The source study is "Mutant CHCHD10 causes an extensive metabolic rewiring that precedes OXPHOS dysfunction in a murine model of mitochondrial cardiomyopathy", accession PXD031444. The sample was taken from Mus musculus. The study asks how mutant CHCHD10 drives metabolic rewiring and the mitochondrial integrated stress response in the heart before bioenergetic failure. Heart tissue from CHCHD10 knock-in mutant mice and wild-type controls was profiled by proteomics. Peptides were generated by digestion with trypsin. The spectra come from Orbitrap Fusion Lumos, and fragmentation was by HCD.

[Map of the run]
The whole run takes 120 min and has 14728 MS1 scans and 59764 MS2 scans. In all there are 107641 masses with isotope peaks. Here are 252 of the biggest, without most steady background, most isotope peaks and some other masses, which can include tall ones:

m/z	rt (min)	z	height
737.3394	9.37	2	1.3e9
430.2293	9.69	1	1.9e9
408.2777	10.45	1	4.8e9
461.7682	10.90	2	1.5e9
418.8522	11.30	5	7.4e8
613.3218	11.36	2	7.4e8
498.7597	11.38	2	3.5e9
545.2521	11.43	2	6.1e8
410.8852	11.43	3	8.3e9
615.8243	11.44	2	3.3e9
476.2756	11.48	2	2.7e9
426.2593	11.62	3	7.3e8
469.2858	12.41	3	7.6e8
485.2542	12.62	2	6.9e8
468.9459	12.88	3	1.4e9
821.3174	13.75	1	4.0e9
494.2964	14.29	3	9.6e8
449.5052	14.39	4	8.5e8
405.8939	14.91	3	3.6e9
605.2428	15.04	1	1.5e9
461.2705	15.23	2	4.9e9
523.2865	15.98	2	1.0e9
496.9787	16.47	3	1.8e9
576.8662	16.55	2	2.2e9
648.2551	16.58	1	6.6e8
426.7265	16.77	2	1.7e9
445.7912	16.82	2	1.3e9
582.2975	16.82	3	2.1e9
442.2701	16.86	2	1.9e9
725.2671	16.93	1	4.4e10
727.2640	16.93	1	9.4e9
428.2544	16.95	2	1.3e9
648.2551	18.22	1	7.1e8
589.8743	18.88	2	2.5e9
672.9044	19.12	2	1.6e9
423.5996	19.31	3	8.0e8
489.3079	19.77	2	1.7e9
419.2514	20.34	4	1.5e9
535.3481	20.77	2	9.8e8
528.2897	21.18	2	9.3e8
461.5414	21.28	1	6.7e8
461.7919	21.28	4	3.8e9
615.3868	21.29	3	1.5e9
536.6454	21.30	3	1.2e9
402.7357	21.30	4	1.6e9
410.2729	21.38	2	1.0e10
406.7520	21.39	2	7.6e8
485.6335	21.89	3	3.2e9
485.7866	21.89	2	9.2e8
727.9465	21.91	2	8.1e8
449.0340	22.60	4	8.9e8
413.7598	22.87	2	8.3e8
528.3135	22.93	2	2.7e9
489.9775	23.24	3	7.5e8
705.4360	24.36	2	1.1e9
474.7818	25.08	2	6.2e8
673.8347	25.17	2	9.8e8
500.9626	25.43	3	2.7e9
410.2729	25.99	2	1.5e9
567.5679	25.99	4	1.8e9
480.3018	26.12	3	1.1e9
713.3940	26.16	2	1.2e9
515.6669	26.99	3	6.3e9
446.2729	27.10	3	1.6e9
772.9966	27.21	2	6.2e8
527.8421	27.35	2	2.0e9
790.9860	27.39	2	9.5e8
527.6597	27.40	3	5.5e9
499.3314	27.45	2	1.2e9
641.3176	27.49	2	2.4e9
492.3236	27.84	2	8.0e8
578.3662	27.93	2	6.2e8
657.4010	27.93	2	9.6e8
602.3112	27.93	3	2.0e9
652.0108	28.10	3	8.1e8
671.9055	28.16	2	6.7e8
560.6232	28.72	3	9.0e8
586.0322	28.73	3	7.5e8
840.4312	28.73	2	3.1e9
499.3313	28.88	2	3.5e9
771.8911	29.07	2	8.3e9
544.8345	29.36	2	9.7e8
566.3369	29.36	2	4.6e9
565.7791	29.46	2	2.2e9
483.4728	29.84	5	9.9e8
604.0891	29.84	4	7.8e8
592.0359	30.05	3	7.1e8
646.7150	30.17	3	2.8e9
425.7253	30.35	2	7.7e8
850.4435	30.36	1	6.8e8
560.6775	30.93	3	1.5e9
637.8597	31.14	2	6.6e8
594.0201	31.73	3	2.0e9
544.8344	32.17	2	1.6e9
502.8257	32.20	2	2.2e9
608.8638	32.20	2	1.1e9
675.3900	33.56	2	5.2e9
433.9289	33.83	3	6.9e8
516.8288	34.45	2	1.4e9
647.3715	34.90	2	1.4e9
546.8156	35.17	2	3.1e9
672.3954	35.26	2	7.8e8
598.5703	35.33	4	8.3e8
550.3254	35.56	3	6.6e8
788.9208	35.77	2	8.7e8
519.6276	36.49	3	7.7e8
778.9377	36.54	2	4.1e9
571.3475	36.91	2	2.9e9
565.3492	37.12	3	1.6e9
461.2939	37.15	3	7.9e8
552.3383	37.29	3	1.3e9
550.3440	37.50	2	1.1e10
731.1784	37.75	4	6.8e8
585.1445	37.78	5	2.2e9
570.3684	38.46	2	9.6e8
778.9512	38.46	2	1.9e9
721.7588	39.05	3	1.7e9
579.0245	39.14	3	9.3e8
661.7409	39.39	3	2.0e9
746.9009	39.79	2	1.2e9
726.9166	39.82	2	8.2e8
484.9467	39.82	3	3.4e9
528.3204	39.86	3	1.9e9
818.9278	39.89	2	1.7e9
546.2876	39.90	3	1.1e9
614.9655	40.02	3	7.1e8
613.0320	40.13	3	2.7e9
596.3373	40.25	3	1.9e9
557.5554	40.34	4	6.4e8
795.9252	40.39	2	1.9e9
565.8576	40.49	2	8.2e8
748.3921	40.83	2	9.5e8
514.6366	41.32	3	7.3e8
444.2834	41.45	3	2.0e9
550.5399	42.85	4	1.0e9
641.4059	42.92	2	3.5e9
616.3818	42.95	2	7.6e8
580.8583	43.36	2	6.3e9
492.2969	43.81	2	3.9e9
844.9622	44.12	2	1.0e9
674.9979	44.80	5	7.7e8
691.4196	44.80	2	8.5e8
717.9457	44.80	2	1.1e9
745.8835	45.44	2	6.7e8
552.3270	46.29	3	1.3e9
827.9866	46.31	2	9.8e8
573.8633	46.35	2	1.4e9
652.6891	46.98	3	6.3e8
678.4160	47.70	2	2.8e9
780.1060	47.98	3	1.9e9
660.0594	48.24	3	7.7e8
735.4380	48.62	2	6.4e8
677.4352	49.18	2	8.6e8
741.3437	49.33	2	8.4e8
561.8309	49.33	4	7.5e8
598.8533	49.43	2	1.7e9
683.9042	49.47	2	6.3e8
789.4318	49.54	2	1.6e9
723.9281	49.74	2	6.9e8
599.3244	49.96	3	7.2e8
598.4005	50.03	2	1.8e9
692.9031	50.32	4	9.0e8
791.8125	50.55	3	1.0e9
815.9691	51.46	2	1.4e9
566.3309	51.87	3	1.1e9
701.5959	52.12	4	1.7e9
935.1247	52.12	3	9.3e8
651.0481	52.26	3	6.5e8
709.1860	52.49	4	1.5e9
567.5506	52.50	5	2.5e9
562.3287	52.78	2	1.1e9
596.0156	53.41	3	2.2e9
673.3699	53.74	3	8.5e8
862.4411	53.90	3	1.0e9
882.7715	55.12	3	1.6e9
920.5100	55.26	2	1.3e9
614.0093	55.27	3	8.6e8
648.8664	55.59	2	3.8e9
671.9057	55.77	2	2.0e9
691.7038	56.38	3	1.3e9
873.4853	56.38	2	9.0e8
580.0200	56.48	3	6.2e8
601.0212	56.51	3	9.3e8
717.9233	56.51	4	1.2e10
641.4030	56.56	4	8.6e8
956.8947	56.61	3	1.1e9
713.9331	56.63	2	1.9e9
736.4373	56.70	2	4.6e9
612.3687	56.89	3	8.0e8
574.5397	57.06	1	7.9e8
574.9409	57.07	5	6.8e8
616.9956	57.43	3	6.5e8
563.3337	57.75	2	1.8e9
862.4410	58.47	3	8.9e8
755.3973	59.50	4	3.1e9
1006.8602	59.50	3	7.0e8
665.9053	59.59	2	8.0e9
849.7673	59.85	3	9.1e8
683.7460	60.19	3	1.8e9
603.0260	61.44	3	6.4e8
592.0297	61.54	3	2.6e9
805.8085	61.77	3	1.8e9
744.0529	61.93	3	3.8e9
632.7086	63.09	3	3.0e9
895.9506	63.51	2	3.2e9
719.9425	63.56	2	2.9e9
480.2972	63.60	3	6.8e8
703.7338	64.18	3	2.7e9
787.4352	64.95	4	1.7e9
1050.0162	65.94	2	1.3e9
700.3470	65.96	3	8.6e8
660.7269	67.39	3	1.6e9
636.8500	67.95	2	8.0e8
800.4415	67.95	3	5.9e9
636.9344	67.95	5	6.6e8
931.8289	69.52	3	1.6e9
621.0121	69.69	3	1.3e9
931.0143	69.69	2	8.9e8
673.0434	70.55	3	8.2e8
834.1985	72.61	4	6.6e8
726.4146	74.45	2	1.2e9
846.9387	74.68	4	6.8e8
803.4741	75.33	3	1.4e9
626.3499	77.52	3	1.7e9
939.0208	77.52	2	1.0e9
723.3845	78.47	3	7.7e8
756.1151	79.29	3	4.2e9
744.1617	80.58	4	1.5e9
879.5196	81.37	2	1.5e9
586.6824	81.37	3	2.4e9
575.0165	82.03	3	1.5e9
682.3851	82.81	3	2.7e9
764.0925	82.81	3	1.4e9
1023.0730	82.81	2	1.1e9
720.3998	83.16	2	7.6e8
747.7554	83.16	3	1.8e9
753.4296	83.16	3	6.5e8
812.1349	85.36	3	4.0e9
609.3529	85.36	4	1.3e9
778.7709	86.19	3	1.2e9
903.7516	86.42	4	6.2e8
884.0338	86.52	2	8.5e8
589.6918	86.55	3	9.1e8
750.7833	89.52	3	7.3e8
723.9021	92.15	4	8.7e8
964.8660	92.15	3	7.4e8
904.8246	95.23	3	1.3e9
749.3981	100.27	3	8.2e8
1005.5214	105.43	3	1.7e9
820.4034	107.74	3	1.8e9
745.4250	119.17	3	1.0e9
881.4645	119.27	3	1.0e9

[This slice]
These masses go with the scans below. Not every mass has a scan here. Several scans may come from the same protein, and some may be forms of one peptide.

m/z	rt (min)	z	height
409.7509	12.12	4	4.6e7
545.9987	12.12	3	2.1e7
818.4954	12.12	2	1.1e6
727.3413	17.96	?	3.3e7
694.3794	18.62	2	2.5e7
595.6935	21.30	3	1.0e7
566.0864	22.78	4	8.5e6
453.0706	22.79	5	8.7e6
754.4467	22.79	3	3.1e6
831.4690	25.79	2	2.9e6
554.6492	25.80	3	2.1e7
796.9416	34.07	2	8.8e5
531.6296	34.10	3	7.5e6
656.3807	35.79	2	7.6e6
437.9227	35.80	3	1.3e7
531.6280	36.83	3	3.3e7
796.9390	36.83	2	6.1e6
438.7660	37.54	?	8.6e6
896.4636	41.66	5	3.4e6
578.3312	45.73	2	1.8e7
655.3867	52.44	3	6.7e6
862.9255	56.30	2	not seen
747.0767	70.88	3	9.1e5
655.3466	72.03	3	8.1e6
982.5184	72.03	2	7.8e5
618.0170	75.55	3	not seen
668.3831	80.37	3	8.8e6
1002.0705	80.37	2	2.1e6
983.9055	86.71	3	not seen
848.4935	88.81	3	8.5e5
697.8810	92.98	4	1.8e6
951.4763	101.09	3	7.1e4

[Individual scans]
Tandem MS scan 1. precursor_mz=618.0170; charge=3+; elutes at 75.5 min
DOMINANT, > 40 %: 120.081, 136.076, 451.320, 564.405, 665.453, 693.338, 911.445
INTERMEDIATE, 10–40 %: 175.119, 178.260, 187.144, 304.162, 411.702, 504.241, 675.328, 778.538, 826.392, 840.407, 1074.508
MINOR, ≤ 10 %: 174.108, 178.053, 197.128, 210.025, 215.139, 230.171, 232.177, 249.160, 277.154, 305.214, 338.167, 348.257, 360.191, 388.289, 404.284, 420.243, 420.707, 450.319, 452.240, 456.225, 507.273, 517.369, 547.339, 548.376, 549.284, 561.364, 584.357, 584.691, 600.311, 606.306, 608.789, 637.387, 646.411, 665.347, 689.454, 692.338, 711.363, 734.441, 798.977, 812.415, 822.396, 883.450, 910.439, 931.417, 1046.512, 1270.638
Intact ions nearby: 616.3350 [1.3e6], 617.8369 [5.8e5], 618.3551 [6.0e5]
Peak identities: 120.081: imm. F, 136.076: imm. Y, 187.144: internal-LT-CO, 197.128: internal-LT-H2O, 215.139: internal-LT, 249.160: internal-YL-CO, 277.154: internal-YL, 305.214: whole tag, 420.243: b_1, 451.320: y_1, 549.284: b_2, 564.405: y_2, 606.306: b_3, 665.347: a_4, 665.453: y_3, 675.328: b_4-H2O, 693.338: b_4, 778.538: y_4, 812.415: a_5, 822.396: b_5-H2O, 840.407: b_5, 883.450: a_6, 911.445: b_6, 1046.512: a_7, 1074.508: b_7, 1270.638: b_9-H2O
Match: [+304.2071]-DEGSFAYLTIK[+304.2071] (prob. 99%)
Protein: Damage-control phosphatase ARMT1 (Armt1, A6H630)

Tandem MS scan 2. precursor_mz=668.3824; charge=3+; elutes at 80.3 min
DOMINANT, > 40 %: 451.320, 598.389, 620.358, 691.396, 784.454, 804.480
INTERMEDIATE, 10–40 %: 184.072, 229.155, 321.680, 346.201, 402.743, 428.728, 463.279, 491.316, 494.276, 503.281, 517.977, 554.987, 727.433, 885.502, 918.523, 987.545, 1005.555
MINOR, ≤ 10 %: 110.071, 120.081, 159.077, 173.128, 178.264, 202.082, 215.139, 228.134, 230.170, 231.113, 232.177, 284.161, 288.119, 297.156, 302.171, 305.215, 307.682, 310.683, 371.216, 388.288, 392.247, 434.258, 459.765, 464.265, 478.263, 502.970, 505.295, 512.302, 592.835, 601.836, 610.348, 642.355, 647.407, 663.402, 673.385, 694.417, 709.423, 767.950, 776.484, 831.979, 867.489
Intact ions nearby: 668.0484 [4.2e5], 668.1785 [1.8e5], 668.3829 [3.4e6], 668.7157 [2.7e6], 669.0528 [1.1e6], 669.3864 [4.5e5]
Peak identities: 120.081: imm. F, 159.077: internal-TG, 184.072: internal-NS-H2O, 202.082: internal-NS, 215.139: internal-LT, 228.134: internal-LN, 284.161: internal-SLT-H2O, 288.119: internal-TGE, 302.171: internal-SLT, 305.215: whole tag, 392.247: b_1, 451.320: y_1, 491.316: b_2, 598.389: y_2, 620.358: b_3, 663.402: a_4, 673.385: b_4-H2O, 691.396: b_4, 709.423: y_3-H2O, 727.433: y_3, 776.484: a_5, 784.454: y_4, 804.480: b_5, 867.489: y_5-H2O, 885.502: y_5, 918.523: b_6, 987.545: b_7-H2O, 1005.555: b_7
Match: [+304.2071]-SVEALNSLTGEFK[+304.2071] (prob. 99%)
Protein: Creatine kinase M-type (Ckm, P07310)

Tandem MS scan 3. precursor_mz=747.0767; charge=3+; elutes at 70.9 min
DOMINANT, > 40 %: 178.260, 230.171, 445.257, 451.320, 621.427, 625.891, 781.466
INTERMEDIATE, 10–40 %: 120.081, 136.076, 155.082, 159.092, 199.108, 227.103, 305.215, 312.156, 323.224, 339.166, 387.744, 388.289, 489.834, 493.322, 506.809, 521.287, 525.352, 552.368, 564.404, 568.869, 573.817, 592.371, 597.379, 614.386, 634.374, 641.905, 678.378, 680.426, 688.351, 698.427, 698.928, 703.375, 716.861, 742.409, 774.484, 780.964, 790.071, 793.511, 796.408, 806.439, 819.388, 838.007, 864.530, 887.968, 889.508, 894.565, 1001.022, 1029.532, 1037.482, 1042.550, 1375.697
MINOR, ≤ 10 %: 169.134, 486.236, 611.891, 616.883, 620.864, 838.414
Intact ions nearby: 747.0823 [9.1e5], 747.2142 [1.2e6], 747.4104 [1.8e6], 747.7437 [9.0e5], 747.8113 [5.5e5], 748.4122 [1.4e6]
Peak identities: 159.092: imm. W, 305.215: whole tag, 387.744: b_4 2+, 445.257: b_5 2+, 451.320: y_1, 564.404: y_2, 573.817: b_7 2+, 621.427: y_3, 688.351: b_9 2+, 716.861: b_10 2+, 774.484: b_4, 838.414: b_12 2+, 864.530: y_5, 889.508: b_5, 1375.697: b_9
Match: [+304.2071]-RVVDDWANDGWGLK[+304.2071] (prob. 99%)
Protein: Calnexin (Canx, P35564)

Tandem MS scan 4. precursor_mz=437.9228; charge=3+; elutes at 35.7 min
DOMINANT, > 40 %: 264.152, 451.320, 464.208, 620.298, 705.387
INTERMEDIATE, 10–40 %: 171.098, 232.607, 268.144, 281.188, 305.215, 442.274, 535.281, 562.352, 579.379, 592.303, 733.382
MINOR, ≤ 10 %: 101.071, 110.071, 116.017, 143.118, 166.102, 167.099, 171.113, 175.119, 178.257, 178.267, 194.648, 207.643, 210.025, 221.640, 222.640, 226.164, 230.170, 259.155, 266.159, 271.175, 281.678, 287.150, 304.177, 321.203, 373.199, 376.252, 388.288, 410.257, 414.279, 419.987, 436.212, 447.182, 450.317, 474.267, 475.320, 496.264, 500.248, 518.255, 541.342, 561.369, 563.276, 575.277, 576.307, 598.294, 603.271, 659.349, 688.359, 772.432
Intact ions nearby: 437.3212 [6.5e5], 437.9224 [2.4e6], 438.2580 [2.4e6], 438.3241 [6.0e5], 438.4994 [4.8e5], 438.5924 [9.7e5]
Peak identities: 101.071: imm. Q, 143.118: internal-GL-CO, 171.113: internal-GL, 226.164: y_1 2+, 232.607: b_3 2+, 281.678: y_2-NH3 2+, 287.150: b_2-NH3, 304.177: b_2, 305.215: whole tag, 436.212: a_3, 447.182: b_3-NH3, 451.320: y_1, 464.208: b_3, 535.281: a_4, 561.369: y_2-H2O, 562.352: y_2-NH3, 563.276: b_4, 579.379: y_2, 592.303: a_5, 603.271: b_5-NH3, 620.298: b_5, 705.387: a_6, 733.382: b_6
Match: RFC[+57.0215]VGLQK[+304.2071] (prob. 99%)
Protein: Creatine kinase M-type (Ckm, P07310)

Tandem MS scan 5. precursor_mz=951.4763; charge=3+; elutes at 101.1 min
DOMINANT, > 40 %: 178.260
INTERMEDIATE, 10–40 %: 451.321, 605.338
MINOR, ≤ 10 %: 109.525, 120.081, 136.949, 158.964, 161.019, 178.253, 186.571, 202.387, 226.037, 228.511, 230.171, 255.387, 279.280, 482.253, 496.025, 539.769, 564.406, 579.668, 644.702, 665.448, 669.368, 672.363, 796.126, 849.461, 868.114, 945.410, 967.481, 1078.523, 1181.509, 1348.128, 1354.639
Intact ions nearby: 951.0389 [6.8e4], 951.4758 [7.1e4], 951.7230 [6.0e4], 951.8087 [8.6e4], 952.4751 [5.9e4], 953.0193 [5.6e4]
Peak identities: 120.081: imm. F, 451.321: y_1, 564.406: y_2, 605.338: b_2, 665.448: y_3, 849.461: b_4, 1078.523: b_6, 1354.639: b_8
Match: [+304.2071]-WNPFNDFEIASC[+57.0215]SEDATIK[+304.2071] (prob. 90%)
Protein: Coronin-2A (Coro2a, Q8C0P5)

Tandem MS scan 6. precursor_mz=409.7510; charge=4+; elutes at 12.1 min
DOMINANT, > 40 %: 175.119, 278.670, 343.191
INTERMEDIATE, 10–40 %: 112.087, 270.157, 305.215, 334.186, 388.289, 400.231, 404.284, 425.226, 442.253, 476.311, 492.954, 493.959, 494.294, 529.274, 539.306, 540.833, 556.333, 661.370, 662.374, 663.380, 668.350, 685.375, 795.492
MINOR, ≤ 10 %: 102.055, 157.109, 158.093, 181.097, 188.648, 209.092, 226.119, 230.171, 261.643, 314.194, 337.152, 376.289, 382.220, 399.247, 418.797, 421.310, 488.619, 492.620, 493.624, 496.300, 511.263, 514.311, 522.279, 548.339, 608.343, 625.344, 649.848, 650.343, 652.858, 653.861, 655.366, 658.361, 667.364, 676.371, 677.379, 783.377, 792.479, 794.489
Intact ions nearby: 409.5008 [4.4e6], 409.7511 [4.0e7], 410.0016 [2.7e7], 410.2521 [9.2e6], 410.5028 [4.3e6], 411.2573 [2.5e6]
Peak identities: 102.055: imm. E, 112.087: imm. R-NH3, 157.109: y_1-H2O, 158.093: y_1-NH3, 175.119: y_1, 226.119: internal-PQ, 270.157: y_4-NH3 2+, 278.670: y_4 2+, 305.215: whole tag, 314.194: y_2-NH3, 334.186: y_5-H2O 2+, 343.191: y_5 2+, 376.289: a_1, 382.220: internal-PQR, 404.284: b_1, 418.797: b_2 2+, 442.253: y_3-NH3, 476.311: b_3 2+, 511.263: internal-EPQR, 539.306: y_4-NH3, 540.833: b_4 2+, 548.339: internal-K[+304.2071]D, 556.333: y_4, 608.343: y_7-NH3 2+, 667.364: y_5-H2O, 668.350: y_5-NH3, 677.379: internal-K[+304.2071]DE, 685.375: y_5, 783.377: y_6-NH3
Match: [+304.2071]-VK[+304.2071]DEPQRR (prob. 99%)
Protein: Non-histone chromosomal protein HMG-17 (Hmgn2, P09602)

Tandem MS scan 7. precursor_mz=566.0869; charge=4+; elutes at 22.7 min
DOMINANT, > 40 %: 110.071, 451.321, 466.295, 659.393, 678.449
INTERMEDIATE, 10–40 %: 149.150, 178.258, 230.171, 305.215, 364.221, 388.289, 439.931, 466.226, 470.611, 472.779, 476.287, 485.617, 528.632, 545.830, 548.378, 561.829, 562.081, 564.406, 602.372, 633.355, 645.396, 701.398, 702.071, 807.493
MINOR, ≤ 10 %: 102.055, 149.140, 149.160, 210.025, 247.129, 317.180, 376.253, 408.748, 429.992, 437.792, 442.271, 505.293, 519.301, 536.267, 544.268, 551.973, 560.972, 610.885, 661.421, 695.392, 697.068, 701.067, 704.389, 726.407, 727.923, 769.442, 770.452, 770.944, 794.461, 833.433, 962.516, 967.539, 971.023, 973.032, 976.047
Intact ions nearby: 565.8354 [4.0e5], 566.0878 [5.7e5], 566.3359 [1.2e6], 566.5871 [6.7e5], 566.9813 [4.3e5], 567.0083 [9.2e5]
Peak identities: 102.055: imm. E, 110.071: imm. H, 305.215: whole tag, 364.221: b_4 3+, 437.792: b_2 2+, 439.931: b_6 3+, 442.271: b_1, 451.321: y_1, 472.779: y_5 2+, 485.617: b_7 3+, 528.632: b_8 3+, 545.830: b_4 2+, 561.829: precursor-NH3 4+, 562.081: precursor-NH3 4+ 13C, 564.406: y_2, 602.372: b_5 2+, 659.393: b_6 2+, 661.421: y_3-NH3, 678.449: y_3, 727.923: b_7 2+, 807.493: y_4
Match: [+304.2071]-HK[+304.2071]TDLNHENLK[+304.2071] (prob. 99%)
Protein: Creatine kinase M-type (Ckm, P07310)

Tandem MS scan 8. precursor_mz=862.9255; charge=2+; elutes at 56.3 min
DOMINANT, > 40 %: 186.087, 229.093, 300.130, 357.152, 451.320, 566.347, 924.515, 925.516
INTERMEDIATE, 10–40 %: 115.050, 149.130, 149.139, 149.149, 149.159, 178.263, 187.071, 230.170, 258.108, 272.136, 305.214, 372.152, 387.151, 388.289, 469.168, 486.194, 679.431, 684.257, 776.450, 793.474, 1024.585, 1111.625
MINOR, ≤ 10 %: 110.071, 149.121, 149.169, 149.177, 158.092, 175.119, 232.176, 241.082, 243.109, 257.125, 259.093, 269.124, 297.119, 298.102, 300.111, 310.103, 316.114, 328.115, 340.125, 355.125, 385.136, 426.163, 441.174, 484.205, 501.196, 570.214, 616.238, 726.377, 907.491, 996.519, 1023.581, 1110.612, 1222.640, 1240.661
Peak identities: nothing assigned
Match: unassigned

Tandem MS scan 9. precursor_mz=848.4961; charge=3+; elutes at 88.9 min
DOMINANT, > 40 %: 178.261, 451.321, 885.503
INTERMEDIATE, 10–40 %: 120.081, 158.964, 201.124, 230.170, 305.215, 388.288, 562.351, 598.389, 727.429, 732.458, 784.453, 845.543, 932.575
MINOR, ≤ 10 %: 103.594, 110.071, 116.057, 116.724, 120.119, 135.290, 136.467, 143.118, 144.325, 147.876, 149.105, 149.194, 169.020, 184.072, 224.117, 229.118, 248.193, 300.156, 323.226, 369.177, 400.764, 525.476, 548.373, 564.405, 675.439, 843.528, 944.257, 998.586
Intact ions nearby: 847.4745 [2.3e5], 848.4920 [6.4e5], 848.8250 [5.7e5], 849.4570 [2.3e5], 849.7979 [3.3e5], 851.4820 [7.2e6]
Relative to scan 2, the neutral mass is about 540.34 Da heavier. The peaks in common include that scan's y_1, y_2, y_3, y_4 and y_5. Moved by the same mass: scan 2's b_1 to 932.575 (b_6 here).
Peak identities: 120.081: imm. F, 143.118: a_2, 201.124: internal-LS, 229.118: internal-VE, 300.156: b_3, 305.215: whole tag, 451.321: y_1, 562.351: internal-EK[+304.2071], 598.389: y_2, 675.439: internal-EK[+304.2071]L, 727.429: y_3, 732.458: b_4, 784.453: y_4, 845.543: b_5, 885.503: y_5, 932.575: b_6, 998.586: y_6
Match: AVEK[+304.2071]LSVEALNSLTGEFK[+304.2071] (prob. 99%)
Protein: Creatine kinase M-type (Ckm, P07310)

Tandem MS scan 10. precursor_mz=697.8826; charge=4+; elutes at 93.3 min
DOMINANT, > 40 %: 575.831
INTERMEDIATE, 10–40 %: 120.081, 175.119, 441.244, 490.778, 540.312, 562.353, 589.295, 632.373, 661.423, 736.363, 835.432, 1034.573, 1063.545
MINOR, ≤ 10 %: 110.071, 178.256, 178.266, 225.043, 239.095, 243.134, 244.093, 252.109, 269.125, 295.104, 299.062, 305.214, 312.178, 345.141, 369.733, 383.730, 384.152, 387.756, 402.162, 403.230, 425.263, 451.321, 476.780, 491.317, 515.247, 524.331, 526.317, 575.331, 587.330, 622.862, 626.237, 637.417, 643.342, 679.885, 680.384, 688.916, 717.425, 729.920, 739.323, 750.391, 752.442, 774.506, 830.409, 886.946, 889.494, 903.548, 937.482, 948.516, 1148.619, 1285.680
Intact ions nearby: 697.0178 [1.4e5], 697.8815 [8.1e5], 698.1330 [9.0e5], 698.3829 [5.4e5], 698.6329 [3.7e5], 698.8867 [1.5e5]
Peak identities: 110.071: imm. H, 175.119: y_1, 269.125: internal-NPG, 305.214: whole tag, 312.178: y_2, 425.263: y_3, 491.317: b_2, 524.331: y_4, 562.353: b_3, 637.417: y_5, 643.342: y_11 2+, 661.423: b_4, 750.391: y_13 2+, 752.442: y_6, 774.506: b_5, 830.409: y_14 2+, 886.946: y_15 2+, 903.548: b_6, 1034.573: y_9, 1148.619: y_10, 1285.680: y_11
Match: [+304.2071]-SVAVLELIC[+57.0215]DVHNPGQDLVIHR (prob. 99%)
Protein: General transcription factor 3C polypeptide 4 (Gtf3c4, Q8BMQ2)

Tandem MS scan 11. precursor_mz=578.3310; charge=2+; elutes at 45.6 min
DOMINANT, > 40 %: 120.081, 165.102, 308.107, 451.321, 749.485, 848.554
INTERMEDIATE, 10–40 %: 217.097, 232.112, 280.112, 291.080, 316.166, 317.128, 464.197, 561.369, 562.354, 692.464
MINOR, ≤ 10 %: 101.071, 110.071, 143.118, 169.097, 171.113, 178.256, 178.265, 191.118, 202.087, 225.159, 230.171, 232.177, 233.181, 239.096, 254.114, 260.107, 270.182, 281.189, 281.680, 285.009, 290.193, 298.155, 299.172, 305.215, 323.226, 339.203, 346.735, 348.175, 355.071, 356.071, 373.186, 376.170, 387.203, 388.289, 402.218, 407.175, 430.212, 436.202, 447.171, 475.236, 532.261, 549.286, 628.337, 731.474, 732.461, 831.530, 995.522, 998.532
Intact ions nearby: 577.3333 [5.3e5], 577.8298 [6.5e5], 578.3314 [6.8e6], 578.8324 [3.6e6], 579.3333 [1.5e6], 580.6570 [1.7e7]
Compared with scan 4, the neutral mass is about 156.10 Da lighter. The peaks in common include scan 4's y_1. Moved by the same mass: that scan's b_3 to 308.107 (b_2 here), b_4 to 407.175 (b_3 here), b_5 to 464.197 (b_4 here).
Peak identities: 101.071: imm. Q, 120.081: imm. F, 143.118: internal-GL-CO, 171.113: internal-GL, 232.112: internal-C[+57.0215]V-CO, 260.107: internal-C[+57.0215]V, 270.182: internal-VGL, 280.112: a_2, 299.172: internal-GLQ, 305.215: whole tag, 308.107: b_2, 317.128: internal-C[+57.0215]VG, 407.175: b_3, 430.212: internal-C[+57.0215]VGL, 436.202: a_4, 451.321: y_1, 464.197: b_4, 561.369: y_2-H2O, 562.354: y_2-NH3, 692.464: y_3, 731.474: y_4-H2O, 732.461: y_4-NH3, 749.485: y_4, 831.530: y_5-NH3, 848.554: y_5
Match: FC[+57.0215]VGLQK[+304.2071] (prob. 90%)
Protein: Creatine kinase M-type (Ckm, P07310)

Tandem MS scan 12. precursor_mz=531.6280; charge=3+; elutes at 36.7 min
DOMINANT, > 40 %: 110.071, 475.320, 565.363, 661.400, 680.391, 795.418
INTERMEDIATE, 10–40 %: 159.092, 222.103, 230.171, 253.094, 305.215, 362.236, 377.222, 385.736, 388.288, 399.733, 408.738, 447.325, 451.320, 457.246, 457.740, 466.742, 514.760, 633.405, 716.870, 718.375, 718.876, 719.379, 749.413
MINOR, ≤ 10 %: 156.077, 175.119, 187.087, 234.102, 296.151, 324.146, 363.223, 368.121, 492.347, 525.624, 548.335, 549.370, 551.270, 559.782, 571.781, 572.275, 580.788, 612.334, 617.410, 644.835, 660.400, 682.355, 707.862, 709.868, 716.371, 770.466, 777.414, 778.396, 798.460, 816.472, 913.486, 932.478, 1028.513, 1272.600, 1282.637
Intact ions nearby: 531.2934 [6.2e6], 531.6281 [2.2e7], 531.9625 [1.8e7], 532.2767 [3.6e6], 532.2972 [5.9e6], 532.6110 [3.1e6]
Peak identities: 110.071: imm. H, 159.092: imm. W, 253.094: internal-HN[+0.9840], 296.151: internal-WH-CO, 305.215: whole tag, 324.146: internal-WH, 362.236: b_1, 368.121: internal-HN[+0.9840]D, 399.733: b_4 2+, 447.325: a_2, 451.320: y_1, 457.246: b_5 2+, 457.740: y_5-H2O 2+, 466.742: y_5 2+, 475.320: b_2, 514.760: b_6 2+, 525.624: precursor-H2O 3+, 548.335: y_2-NH3, 551.270: y_6-NH3 2+, 559.782: y_6 2+, 565.363: y_2, 571.781: b_7 2+, 633.405: a_3, 661.400: b_3, 680.391: y_3, 770.466: a_4, 777.414: y_4-H2O, 778.396: y_4-NH3, 795.418: y_4, 798.460: b_4, 913.486: b_5, 932.478: y_5, 1028.513: b_6
Match: [+304.2071]-GIWHN[+0.9840]DNK[+304.2071] (prob. 99%)
Protein: Creatine kinase M-type (Ckm, P07310) (or a close relative)

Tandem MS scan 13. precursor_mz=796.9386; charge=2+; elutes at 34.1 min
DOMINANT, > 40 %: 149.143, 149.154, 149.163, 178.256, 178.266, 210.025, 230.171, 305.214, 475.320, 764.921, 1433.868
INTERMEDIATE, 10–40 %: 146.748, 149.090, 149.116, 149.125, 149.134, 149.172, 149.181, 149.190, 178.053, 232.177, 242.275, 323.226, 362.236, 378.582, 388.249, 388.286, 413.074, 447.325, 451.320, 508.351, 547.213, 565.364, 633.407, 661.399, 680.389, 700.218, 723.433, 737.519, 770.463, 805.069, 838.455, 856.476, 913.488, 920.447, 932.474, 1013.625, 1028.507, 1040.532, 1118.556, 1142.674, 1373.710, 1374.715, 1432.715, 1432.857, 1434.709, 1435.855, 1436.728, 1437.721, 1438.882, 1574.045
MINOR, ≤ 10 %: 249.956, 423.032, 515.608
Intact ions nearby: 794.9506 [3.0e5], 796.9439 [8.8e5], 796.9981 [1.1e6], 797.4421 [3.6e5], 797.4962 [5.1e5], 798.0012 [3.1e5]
Same neutral mass as scan 12, at another charge, but 3 min earlier. Shared peaks include scan 12's b_2, b_3, b_5, b_6, y_1, y_2, y_3 and y_5.
Peak identities: 305.214: whole tag, 362.236: b_1, 447.325: a_2, 451.320: y_1, 475.320: b_2, 565.364: y_2, 633.407: a_3, 661.399: b_3, 680.389: y_3, 913.488: b_5, 932.474: y_5, 1028.507: b_6, 1118.556: y_6
Match: [+304.2071]-GIWHN[+0.9840]DNK[+304.2071] (prob. 98%)
Protein: Creatine kinase M-type (Ckm, P07310) (or a close relative)

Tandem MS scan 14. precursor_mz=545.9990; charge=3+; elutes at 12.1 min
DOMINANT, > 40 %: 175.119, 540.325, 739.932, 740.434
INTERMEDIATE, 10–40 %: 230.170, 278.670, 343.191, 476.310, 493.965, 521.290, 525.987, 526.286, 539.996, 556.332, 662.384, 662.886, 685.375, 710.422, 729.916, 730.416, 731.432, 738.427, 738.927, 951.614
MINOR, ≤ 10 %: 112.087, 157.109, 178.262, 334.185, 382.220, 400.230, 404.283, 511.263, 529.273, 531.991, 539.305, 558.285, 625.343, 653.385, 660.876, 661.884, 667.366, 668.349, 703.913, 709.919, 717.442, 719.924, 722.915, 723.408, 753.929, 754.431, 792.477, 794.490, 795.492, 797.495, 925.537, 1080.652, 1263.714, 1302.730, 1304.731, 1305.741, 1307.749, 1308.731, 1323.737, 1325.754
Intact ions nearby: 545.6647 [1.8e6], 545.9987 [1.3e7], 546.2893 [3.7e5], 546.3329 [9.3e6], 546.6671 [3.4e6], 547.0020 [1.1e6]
The same neutral mass as scan 6, in a different charge state and at about the same time. Recurring here: that scan's b_1, b_3 2+, y_1, y_4, y_4 2+, y_5 and y_5 2+.
Peak identities: 112.087: imm. R-NH3, 157.109: y_1-H2O, 175.119: y_1, 278.670: y_4 2+, 334.185: y_5-H2O 2+, 343.191: y_5 2+, 382.220: internal-PQR, 404.283: b_1, 476.310: b_3 2+, 511.263: internal-EPQR, 539.305: y_4-NH3, 539.996: precursor-H2O 3+, 540.325: precursor-NH3 3+, 556.332: y_4, 653.385: b_6 2+, 667.366: y_5-H2O, 668.349: y_5-NH3, 685.375: y_5, 731.432: b_7 2+, 951.614: b_3, 1080.652: b_4
Match: [+304.2071]-VK[+304.2071]DEPQRR (prob. 99%)
Protein: Non-histone chromosomal protein HMG-17 (Hmgn2, P09602)

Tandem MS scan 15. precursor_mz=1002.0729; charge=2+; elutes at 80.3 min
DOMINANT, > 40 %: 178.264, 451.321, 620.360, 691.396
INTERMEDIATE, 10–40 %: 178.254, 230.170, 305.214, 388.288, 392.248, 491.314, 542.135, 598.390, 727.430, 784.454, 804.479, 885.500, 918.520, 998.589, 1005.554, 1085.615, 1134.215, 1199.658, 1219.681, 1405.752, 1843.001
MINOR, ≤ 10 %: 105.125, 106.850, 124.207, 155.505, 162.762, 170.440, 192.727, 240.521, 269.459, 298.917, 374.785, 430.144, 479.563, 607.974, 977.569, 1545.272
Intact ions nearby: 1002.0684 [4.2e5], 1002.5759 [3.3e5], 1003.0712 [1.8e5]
Same neutral mass as scan 2, in a different charge state and at about the same time. Recurring here: scan 2's b_5, b_6, b_7, y_1, y_2, y_3, y_4 and y_5.
Peak identities: 305.214: whole tag, 392.248: b_1, 451.321: y_1, 491.314: b_2, 598.390: y_2, 620.360: b_3, 691.396: b_4, 727.430: y_3, 784.454: y_4, 804.479: b_5, 885.500: y_5, 918.520: b_6, 998.589: y_6, 1005.554: b_7, 1085.615: y_7, 1199.658: y_8, 1219.681: b_9, 1405.752: b_11
Match: [+304.2071]-SVEALNSLTGEFK[+304.2071] (prob. 99%)
Protein: Creatine kinase M-type (Ckm, P07310)

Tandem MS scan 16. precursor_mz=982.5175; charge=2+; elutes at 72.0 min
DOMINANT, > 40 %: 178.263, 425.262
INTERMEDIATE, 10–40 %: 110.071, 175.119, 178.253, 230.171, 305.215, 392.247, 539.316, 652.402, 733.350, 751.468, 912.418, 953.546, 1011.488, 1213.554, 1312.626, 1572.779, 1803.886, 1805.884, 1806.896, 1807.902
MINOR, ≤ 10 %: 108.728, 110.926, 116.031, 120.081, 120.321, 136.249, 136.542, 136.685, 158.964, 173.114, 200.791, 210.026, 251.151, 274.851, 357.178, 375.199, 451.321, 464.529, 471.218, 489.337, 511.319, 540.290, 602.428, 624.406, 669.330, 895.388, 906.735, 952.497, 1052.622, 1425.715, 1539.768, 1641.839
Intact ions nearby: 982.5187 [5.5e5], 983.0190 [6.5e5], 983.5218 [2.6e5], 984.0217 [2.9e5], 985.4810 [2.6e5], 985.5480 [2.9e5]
Peak identities: 110.071: imm. H, 120.081: imm. F, 175.119: y_1, 251.151: internal-HL, 305.215: whole tag, 392.247: b_1, 425.262: y_3, 511.319: a_2, 539.316: b_2, 540.290: y_4, 624.406: a_3, 652.402: b_3, 669.330: y_5, 751.468: b_4, 895.388: y_7-NH3, 912.418: y_7, 953.546: b_5, 1011.488: y_8, 1213.554: y_9, 1312.626: y_10, 1425.715: y_11, 1539.768: b_10, 1572.779: y_12
Match: [+304.2071]-SFLVW[+15.9949]VNEEDHLR (prob. 90%)
Protein: Creatine kinase M-type (Ckm, P07310)

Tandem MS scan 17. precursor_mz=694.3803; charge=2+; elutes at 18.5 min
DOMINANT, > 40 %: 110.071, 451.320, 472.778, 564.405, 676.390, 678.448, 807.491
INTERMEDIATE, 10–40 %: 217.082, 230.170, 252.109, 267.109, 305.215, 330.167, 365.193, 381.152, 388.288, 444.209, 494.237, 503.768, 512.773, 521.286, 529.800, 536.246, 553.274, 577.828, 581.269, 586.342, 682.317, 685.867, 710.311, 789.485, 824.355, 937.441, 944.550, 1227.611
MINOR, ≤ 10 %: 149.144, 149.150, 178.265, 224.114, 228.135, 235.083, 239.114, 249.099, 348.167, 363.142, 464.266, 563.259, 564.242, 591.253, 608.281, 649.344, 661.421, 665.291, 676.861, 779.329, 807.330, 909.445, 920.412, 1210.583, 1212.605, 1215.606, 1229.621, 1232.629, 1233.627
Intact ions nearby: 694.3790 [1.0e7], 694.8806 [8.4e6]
Against scan 7, the neutral mass is about 873.57 Da lighter. Shared peaks include that scan's y_1, y_2, y_3, y_4 and y_5 2+.
Peak identities: 110.071: imm. H, 217.082: b_2, 224.114: internal-NH-CO, 228.135: internal-LN, 239.114: internal-HE-CO, 249.099: internal-HE-H2O, 252.109: internal-NH, 267.109: internal-HE, 305.215: whole tag, 330.167: b_3, 363.142: internal-NHE-H2O, 365.193: internal-LNH, 381.152: internal-NHE, 444.209: b_4, 451.320: y_1, 464.266: y_5-NH3 2+, 472.778: y_5 2+, 494.237: internal-LNHE, 521.286: y_6-NH3 2+, 529.800: y_6 2+, 553.274: a_5, 563.259: b_5-H2O, 564.242: b_5-NH3, 564.405: y_2, 577.828: y_7-NH3 2+, 581.269: b_5, 586.342: y_7 2+, 661.421: y_3-NH3, 678.448: y_3, 682.317: a_6, 685.867: precursor-NH3 2+, 710.311: b_6, 789.485: y_4-H2O, 807.330: b_7-NH3, 807.491: y_4, 824.355: b_7, 909.445: a_8, 920.412: b_8-NH3, 937.441: b_8, 944.550: y_5
Match: TDLNHENLK[+304.2071] (prob. 99%)
Protein: Creatine kinase M-type (Ckm, P07310)

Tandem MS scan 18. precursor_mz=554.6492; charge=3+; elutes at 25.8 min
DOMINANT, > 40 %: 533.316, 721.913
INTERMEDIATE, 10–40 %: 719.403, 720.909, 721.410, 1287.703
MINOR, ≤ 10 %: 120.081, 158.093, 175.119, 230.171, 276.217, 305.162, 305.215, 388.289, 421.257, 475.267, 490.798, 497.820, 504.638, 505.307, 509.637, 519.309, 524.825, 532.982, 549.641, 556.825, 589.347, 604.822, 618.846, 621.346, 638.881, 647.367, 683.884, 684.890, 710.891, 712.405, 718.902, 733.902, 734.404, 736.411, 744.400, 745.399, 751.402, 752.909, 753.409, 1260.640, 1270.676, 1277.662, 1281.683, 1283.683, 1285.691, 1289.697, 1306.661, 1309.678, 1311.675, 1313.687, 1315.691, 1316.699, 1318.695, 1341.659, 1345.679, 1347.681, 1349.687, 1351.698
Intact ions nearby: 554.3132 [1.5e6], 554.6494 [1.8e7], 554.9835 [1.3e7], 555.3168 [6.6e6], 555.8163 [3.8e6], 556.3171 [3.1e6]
Peak identities: 120.081: imm. F, 158.093: y_1-NH3, 175.119: y_1, 305.162: y_2-NH3, 305.215: whole tag, 421.257: y_3, 505.307: a_3, 533.316: precursor-CH4SO 3+, 556.825: b_5 2+, 621.346: b_6 2+, 1283.683: y_8-NH3
Match: [+304.2071]-GGNM[+15.9949]K[+304.2071]EVFR (prob. 90%)
Protein: Creatine kinase M-type (Ckm, P07310)

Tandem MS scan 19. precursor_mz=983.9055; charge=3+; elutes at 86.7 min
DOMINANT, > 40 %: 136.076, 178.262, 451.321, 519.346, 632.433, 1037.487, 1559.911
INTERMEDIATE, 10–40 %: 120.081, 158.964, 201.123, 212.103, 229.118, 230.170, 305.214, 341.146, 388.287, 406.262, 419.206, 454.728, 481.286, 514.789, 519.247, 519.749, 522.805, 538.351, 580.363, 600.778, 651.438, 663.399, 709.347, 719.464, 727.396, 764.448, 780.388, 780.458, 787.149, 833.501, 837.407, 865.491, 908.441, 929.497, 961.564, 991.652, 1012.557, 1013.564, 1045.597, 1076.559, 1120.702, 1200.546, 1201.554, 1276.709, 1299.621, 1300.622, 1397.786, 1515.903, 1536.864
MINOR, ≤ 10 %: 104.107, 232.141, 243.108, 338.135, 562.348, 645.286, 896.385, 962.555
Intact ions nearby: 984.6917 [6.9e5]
Peak identities: 232.141: y_2, 305.214: whole tag, 341.146: internal-PEN, 406.262: b_1, 519.346: b_2, 632.433: b_3, 719.464: b_4, 780.458: y_11 2+, 833.501: b_5, 961.564: b_6, 991.652: y_6, 1120.702: y_7, 1276.709: b_9, 1559.911: y_11
Match: [+304.2071]-TILSNQTVDIPENVEITLK[+304.2071]GR with an M+1 precursor (prob. 99%)
Protein: Large ribosomal subunit protein uL6 (Rpl9, P51410)

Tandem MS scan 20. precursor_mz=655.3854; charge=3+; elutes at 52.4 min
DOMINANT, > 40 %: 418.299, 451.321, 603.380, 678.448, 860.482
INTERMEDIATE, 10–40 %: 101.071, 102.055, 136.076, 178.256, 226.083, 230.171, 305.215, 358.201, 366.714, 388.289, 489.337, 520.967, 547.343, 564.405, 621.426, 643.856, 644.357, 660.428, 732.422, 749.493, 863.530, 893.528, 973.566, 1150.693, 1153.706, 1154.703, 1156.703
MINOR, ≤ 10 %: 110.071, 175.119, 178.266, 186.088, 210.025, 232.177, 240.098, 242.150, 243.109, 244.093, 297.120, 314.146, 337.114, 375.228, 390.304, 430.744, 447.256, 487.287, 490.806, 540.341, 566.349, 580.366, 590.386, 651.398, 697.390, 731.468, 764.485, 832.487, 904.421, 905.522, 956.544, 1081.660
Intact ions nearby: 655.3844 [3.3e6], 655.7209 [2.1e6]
Peak identities: 101.071: imm. Q, 102.055: imm. E, 186.088: internal-AN, 226.083: internal-NE-H2O, 242.150: internal-QI, 243.109: internal-QN, 244.093: internal-NE, 305.215: whole tag, 314.146: internal-QNA, 390.304: a_1, 418.299: b_1, 451.321: y_1, 489.337: b_2, 564.405: y_2, 603.380: b_3, 621.426: y_3, 678.448: y_4, 732.422: b_4, 832.487: a_5, 860.482: b_5, 863.530: y_6, 956.544: b_6-NH3, 973.566: b_6
Match: [+304.2071]-LANEQIQNAGGLK[+304.2071] (prob. 99%)
Protein: Anthrax toxin receptor 2 (Antxr2, Q6DFX2)

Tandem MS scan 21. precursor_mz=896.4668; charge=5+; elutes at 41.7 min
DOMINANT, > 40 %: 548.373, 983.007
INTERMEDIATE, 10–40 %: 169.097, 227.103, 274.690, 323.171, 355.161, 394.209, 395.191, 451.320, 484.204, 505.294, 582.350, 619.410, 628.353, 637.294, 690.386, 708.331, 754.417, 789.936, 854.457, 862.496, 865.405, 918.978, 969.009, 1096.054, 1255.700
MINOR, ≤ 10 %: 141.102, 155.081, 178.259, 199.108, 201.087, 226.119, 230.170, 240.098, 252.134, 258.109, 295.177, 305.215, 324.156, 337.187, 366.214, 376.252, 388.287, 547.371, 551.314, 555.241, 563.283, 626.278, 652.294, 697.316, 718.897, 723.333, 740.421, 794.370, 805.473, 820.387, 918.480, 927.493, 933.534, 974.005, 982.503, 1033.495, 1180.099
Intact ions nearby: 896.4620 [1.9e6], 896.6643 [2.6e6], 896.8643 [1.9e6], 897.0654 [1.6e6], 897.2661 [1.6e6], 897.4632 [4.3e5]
Peak identities: 141.102: internal-PA-CO, 155.081: internal-PG, 169.097: internal-PA, 199.108: internal-EP-CO, 201.087: internal-AE, 226.119: internal-QP, 227.103: internal-EP, 240.098: internal-EQ-H2O, 252.134: internal-PGP, 258.109: internal-EQ, 274.690: y_2 2+, 305.215: whole tag, 323.171: internal-APGP, 324.156: internal-PEP, 337.187: internal-PAPA, 355.161: internal-EQP, 366.214: y_4-NH3 2+, 376.252: b_1, 394.209: internal-PGPAA, 395.191: internal-PEPA, 451.320: y_1, 484.204: internal-EEQP, 505.294: b_2, 548.373: y_2, 551.314: y_9 2+, 555.241: internal-PEQEA, 563.283: internal-PEPAPA, 582.350: b_5 2+, 619.410: y_3, 626.278: internal-PEQEAA, 628.353: y_11 2+, 652.294: internal-PAPEQE, 690.386: b_7 2+, 718.897: b_8 2+, 754.417: b_9 2+, 789.936: b_10 2+, 805.473: y_5, 854.457: b_11 2+, 862.496: y_6, 918.978: b_12 2+, 933.534: y_7, 974.005: b_13-H2O 2+, 983.007: b_13 2+, 1096.054: b_15 2+, 1180.099: b_17 2+, 1255.700: y_11
Match: [+304.2071]-AEPEK[+304.2071]SEGAAEEQPEPAPAPEQEAAAPGPAAGGEAPK[+304.2071] (prob. 99%)
Protein: Brain acid soluble protein 1 (Basp1, Q91XV3)

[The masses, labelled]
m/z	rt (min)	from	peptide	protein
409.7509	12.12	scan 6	[+304.2071]-VK[+304.2071]DEPQRR	Hmgn2
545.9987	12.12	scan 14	[+304.2071]-VK[+304.2071]DEPQRR	Hmgn2
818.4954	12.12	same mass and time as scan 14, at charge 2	[+304.2071]-VK[+304.2071]DEPQRR	Hmgn2
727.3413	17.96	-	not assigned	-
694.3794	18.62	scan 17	TDLNHENLK[+304.2071]	Ckm
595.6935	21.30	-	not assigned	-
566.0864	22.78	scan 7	[+304.2071]-HK[+304.2071]TDLNHENLK[+304.2071]	Ckm
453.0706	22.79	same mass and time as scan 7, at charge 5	[+304.2071]-HK[+304.2071]TDLNHENLK[+304.2071]	Ckm
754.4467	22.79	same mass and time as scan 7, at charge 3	[+304.2071]-HK[+304.2071]TDLNHENLK[+304.2071]	Ckm
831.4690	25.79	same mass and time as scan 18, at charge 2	[+304.2071]-GGNM[+15.9949]K[+304.2071]EVFR	Ckm
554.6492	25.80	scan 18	[+304.2071]-GGNM[+15.9949]K[+304.2071]EVFR	Ckm
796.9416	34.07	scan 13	[+304.2071]-GIWHN[+0.9840]DNK[+304.2071]	Ckm (or a close relative)
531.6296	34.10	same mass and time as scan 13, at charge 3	[+304.2071]-GIWHN[+0.9840]DNK[+304.2071]	Ckm (or a close relative)
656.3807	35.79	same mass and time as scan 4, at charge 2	RFC[+57.0215]VGLQK[+304.2071]	Ckm
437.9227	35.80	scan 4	RFC[+57.0215]VGLQK[+304.2071]	Ckm
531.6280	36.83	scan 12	[+304.2071]-GIWHN[+0.9840]DNK[+304.2071]	Ckm (or a close relative)
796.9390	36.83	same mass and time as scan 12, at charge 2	[+304.2071]-GIWHN[+0.9840]DNK[+304.2071]	Ckm (or a close relative)
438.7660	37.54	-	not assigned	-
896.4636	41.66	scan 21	[+304.2071]-AEPEK[+304.2071]SEGAAEEQPEPAPAPEQEAAAPGPAAGGEAPK[+304.2071]	Basp1
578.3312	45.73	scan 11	FC[+57.0215]VGLQK[+304.2071]	Ckm
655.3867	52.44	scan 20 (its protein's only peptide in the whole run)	[+304.2071]-LANEQIQNAGGLK[+304.2071]	Antxr2 (rests on one peptide)
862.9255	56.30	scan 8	not assigned	-
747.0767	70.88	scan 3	[+304.2071]-RVVDDWANDGWGLK[+304.2071]	Canx
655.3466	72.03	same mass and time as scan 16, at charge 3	[+304.2071]-SFLVW[+15.9949]VNEEDHLR	Ckm
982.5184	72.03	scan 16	[+304.2071]-SFLVW[+15.9949]VNEEDHLR	Ckm
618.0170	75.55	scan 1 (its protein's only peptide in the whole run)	[+304.2071]-DEGSFAYLTIK[+304.2071]	Armt1 (rests on one peptide)
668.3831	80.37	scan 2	[+304.2071]-SVEALNSLTGEFK[+304.2071]	Ckm
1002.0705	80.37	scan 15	[+304.2071]-SVEALNSLTGEFK[+304.2071]	Ckm
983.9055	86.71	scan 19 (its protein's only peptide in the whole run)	[+304.2071]-TILSNQTVDIPENVEITLK[+304.2071]GR with an M+1 precursor	Rpl9 (rests on one peptide)
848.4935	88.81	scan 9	AVEK[+304.2071]LSVEALNSLTGEFK[+304.2071]	Ckm
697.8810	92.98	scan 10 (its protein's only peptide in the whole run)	[+304.2071]-SVAVLELIC[+57.0215]DVHNPGQDLVIHR	Gtf3c4 (rests on one peptide)
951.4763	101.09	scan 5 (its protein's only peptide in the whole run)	[+304.2071]-WNPFNDFEIASC[+57.0215]SEDATIK[+304.2071]	Coro2a (rests on one peptide)

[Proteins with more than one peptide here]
- Scans 2, 4, 7, 9, 11, 12, 13, 15, 16, 17 and 18: 9 peptides of Creatine kinase M-type (Ckm, P07310). These scans cover residues 106-116, 153-170, 216-236 and 243-259 of its 381 residues. 1 of the peptides could also come from a close relative.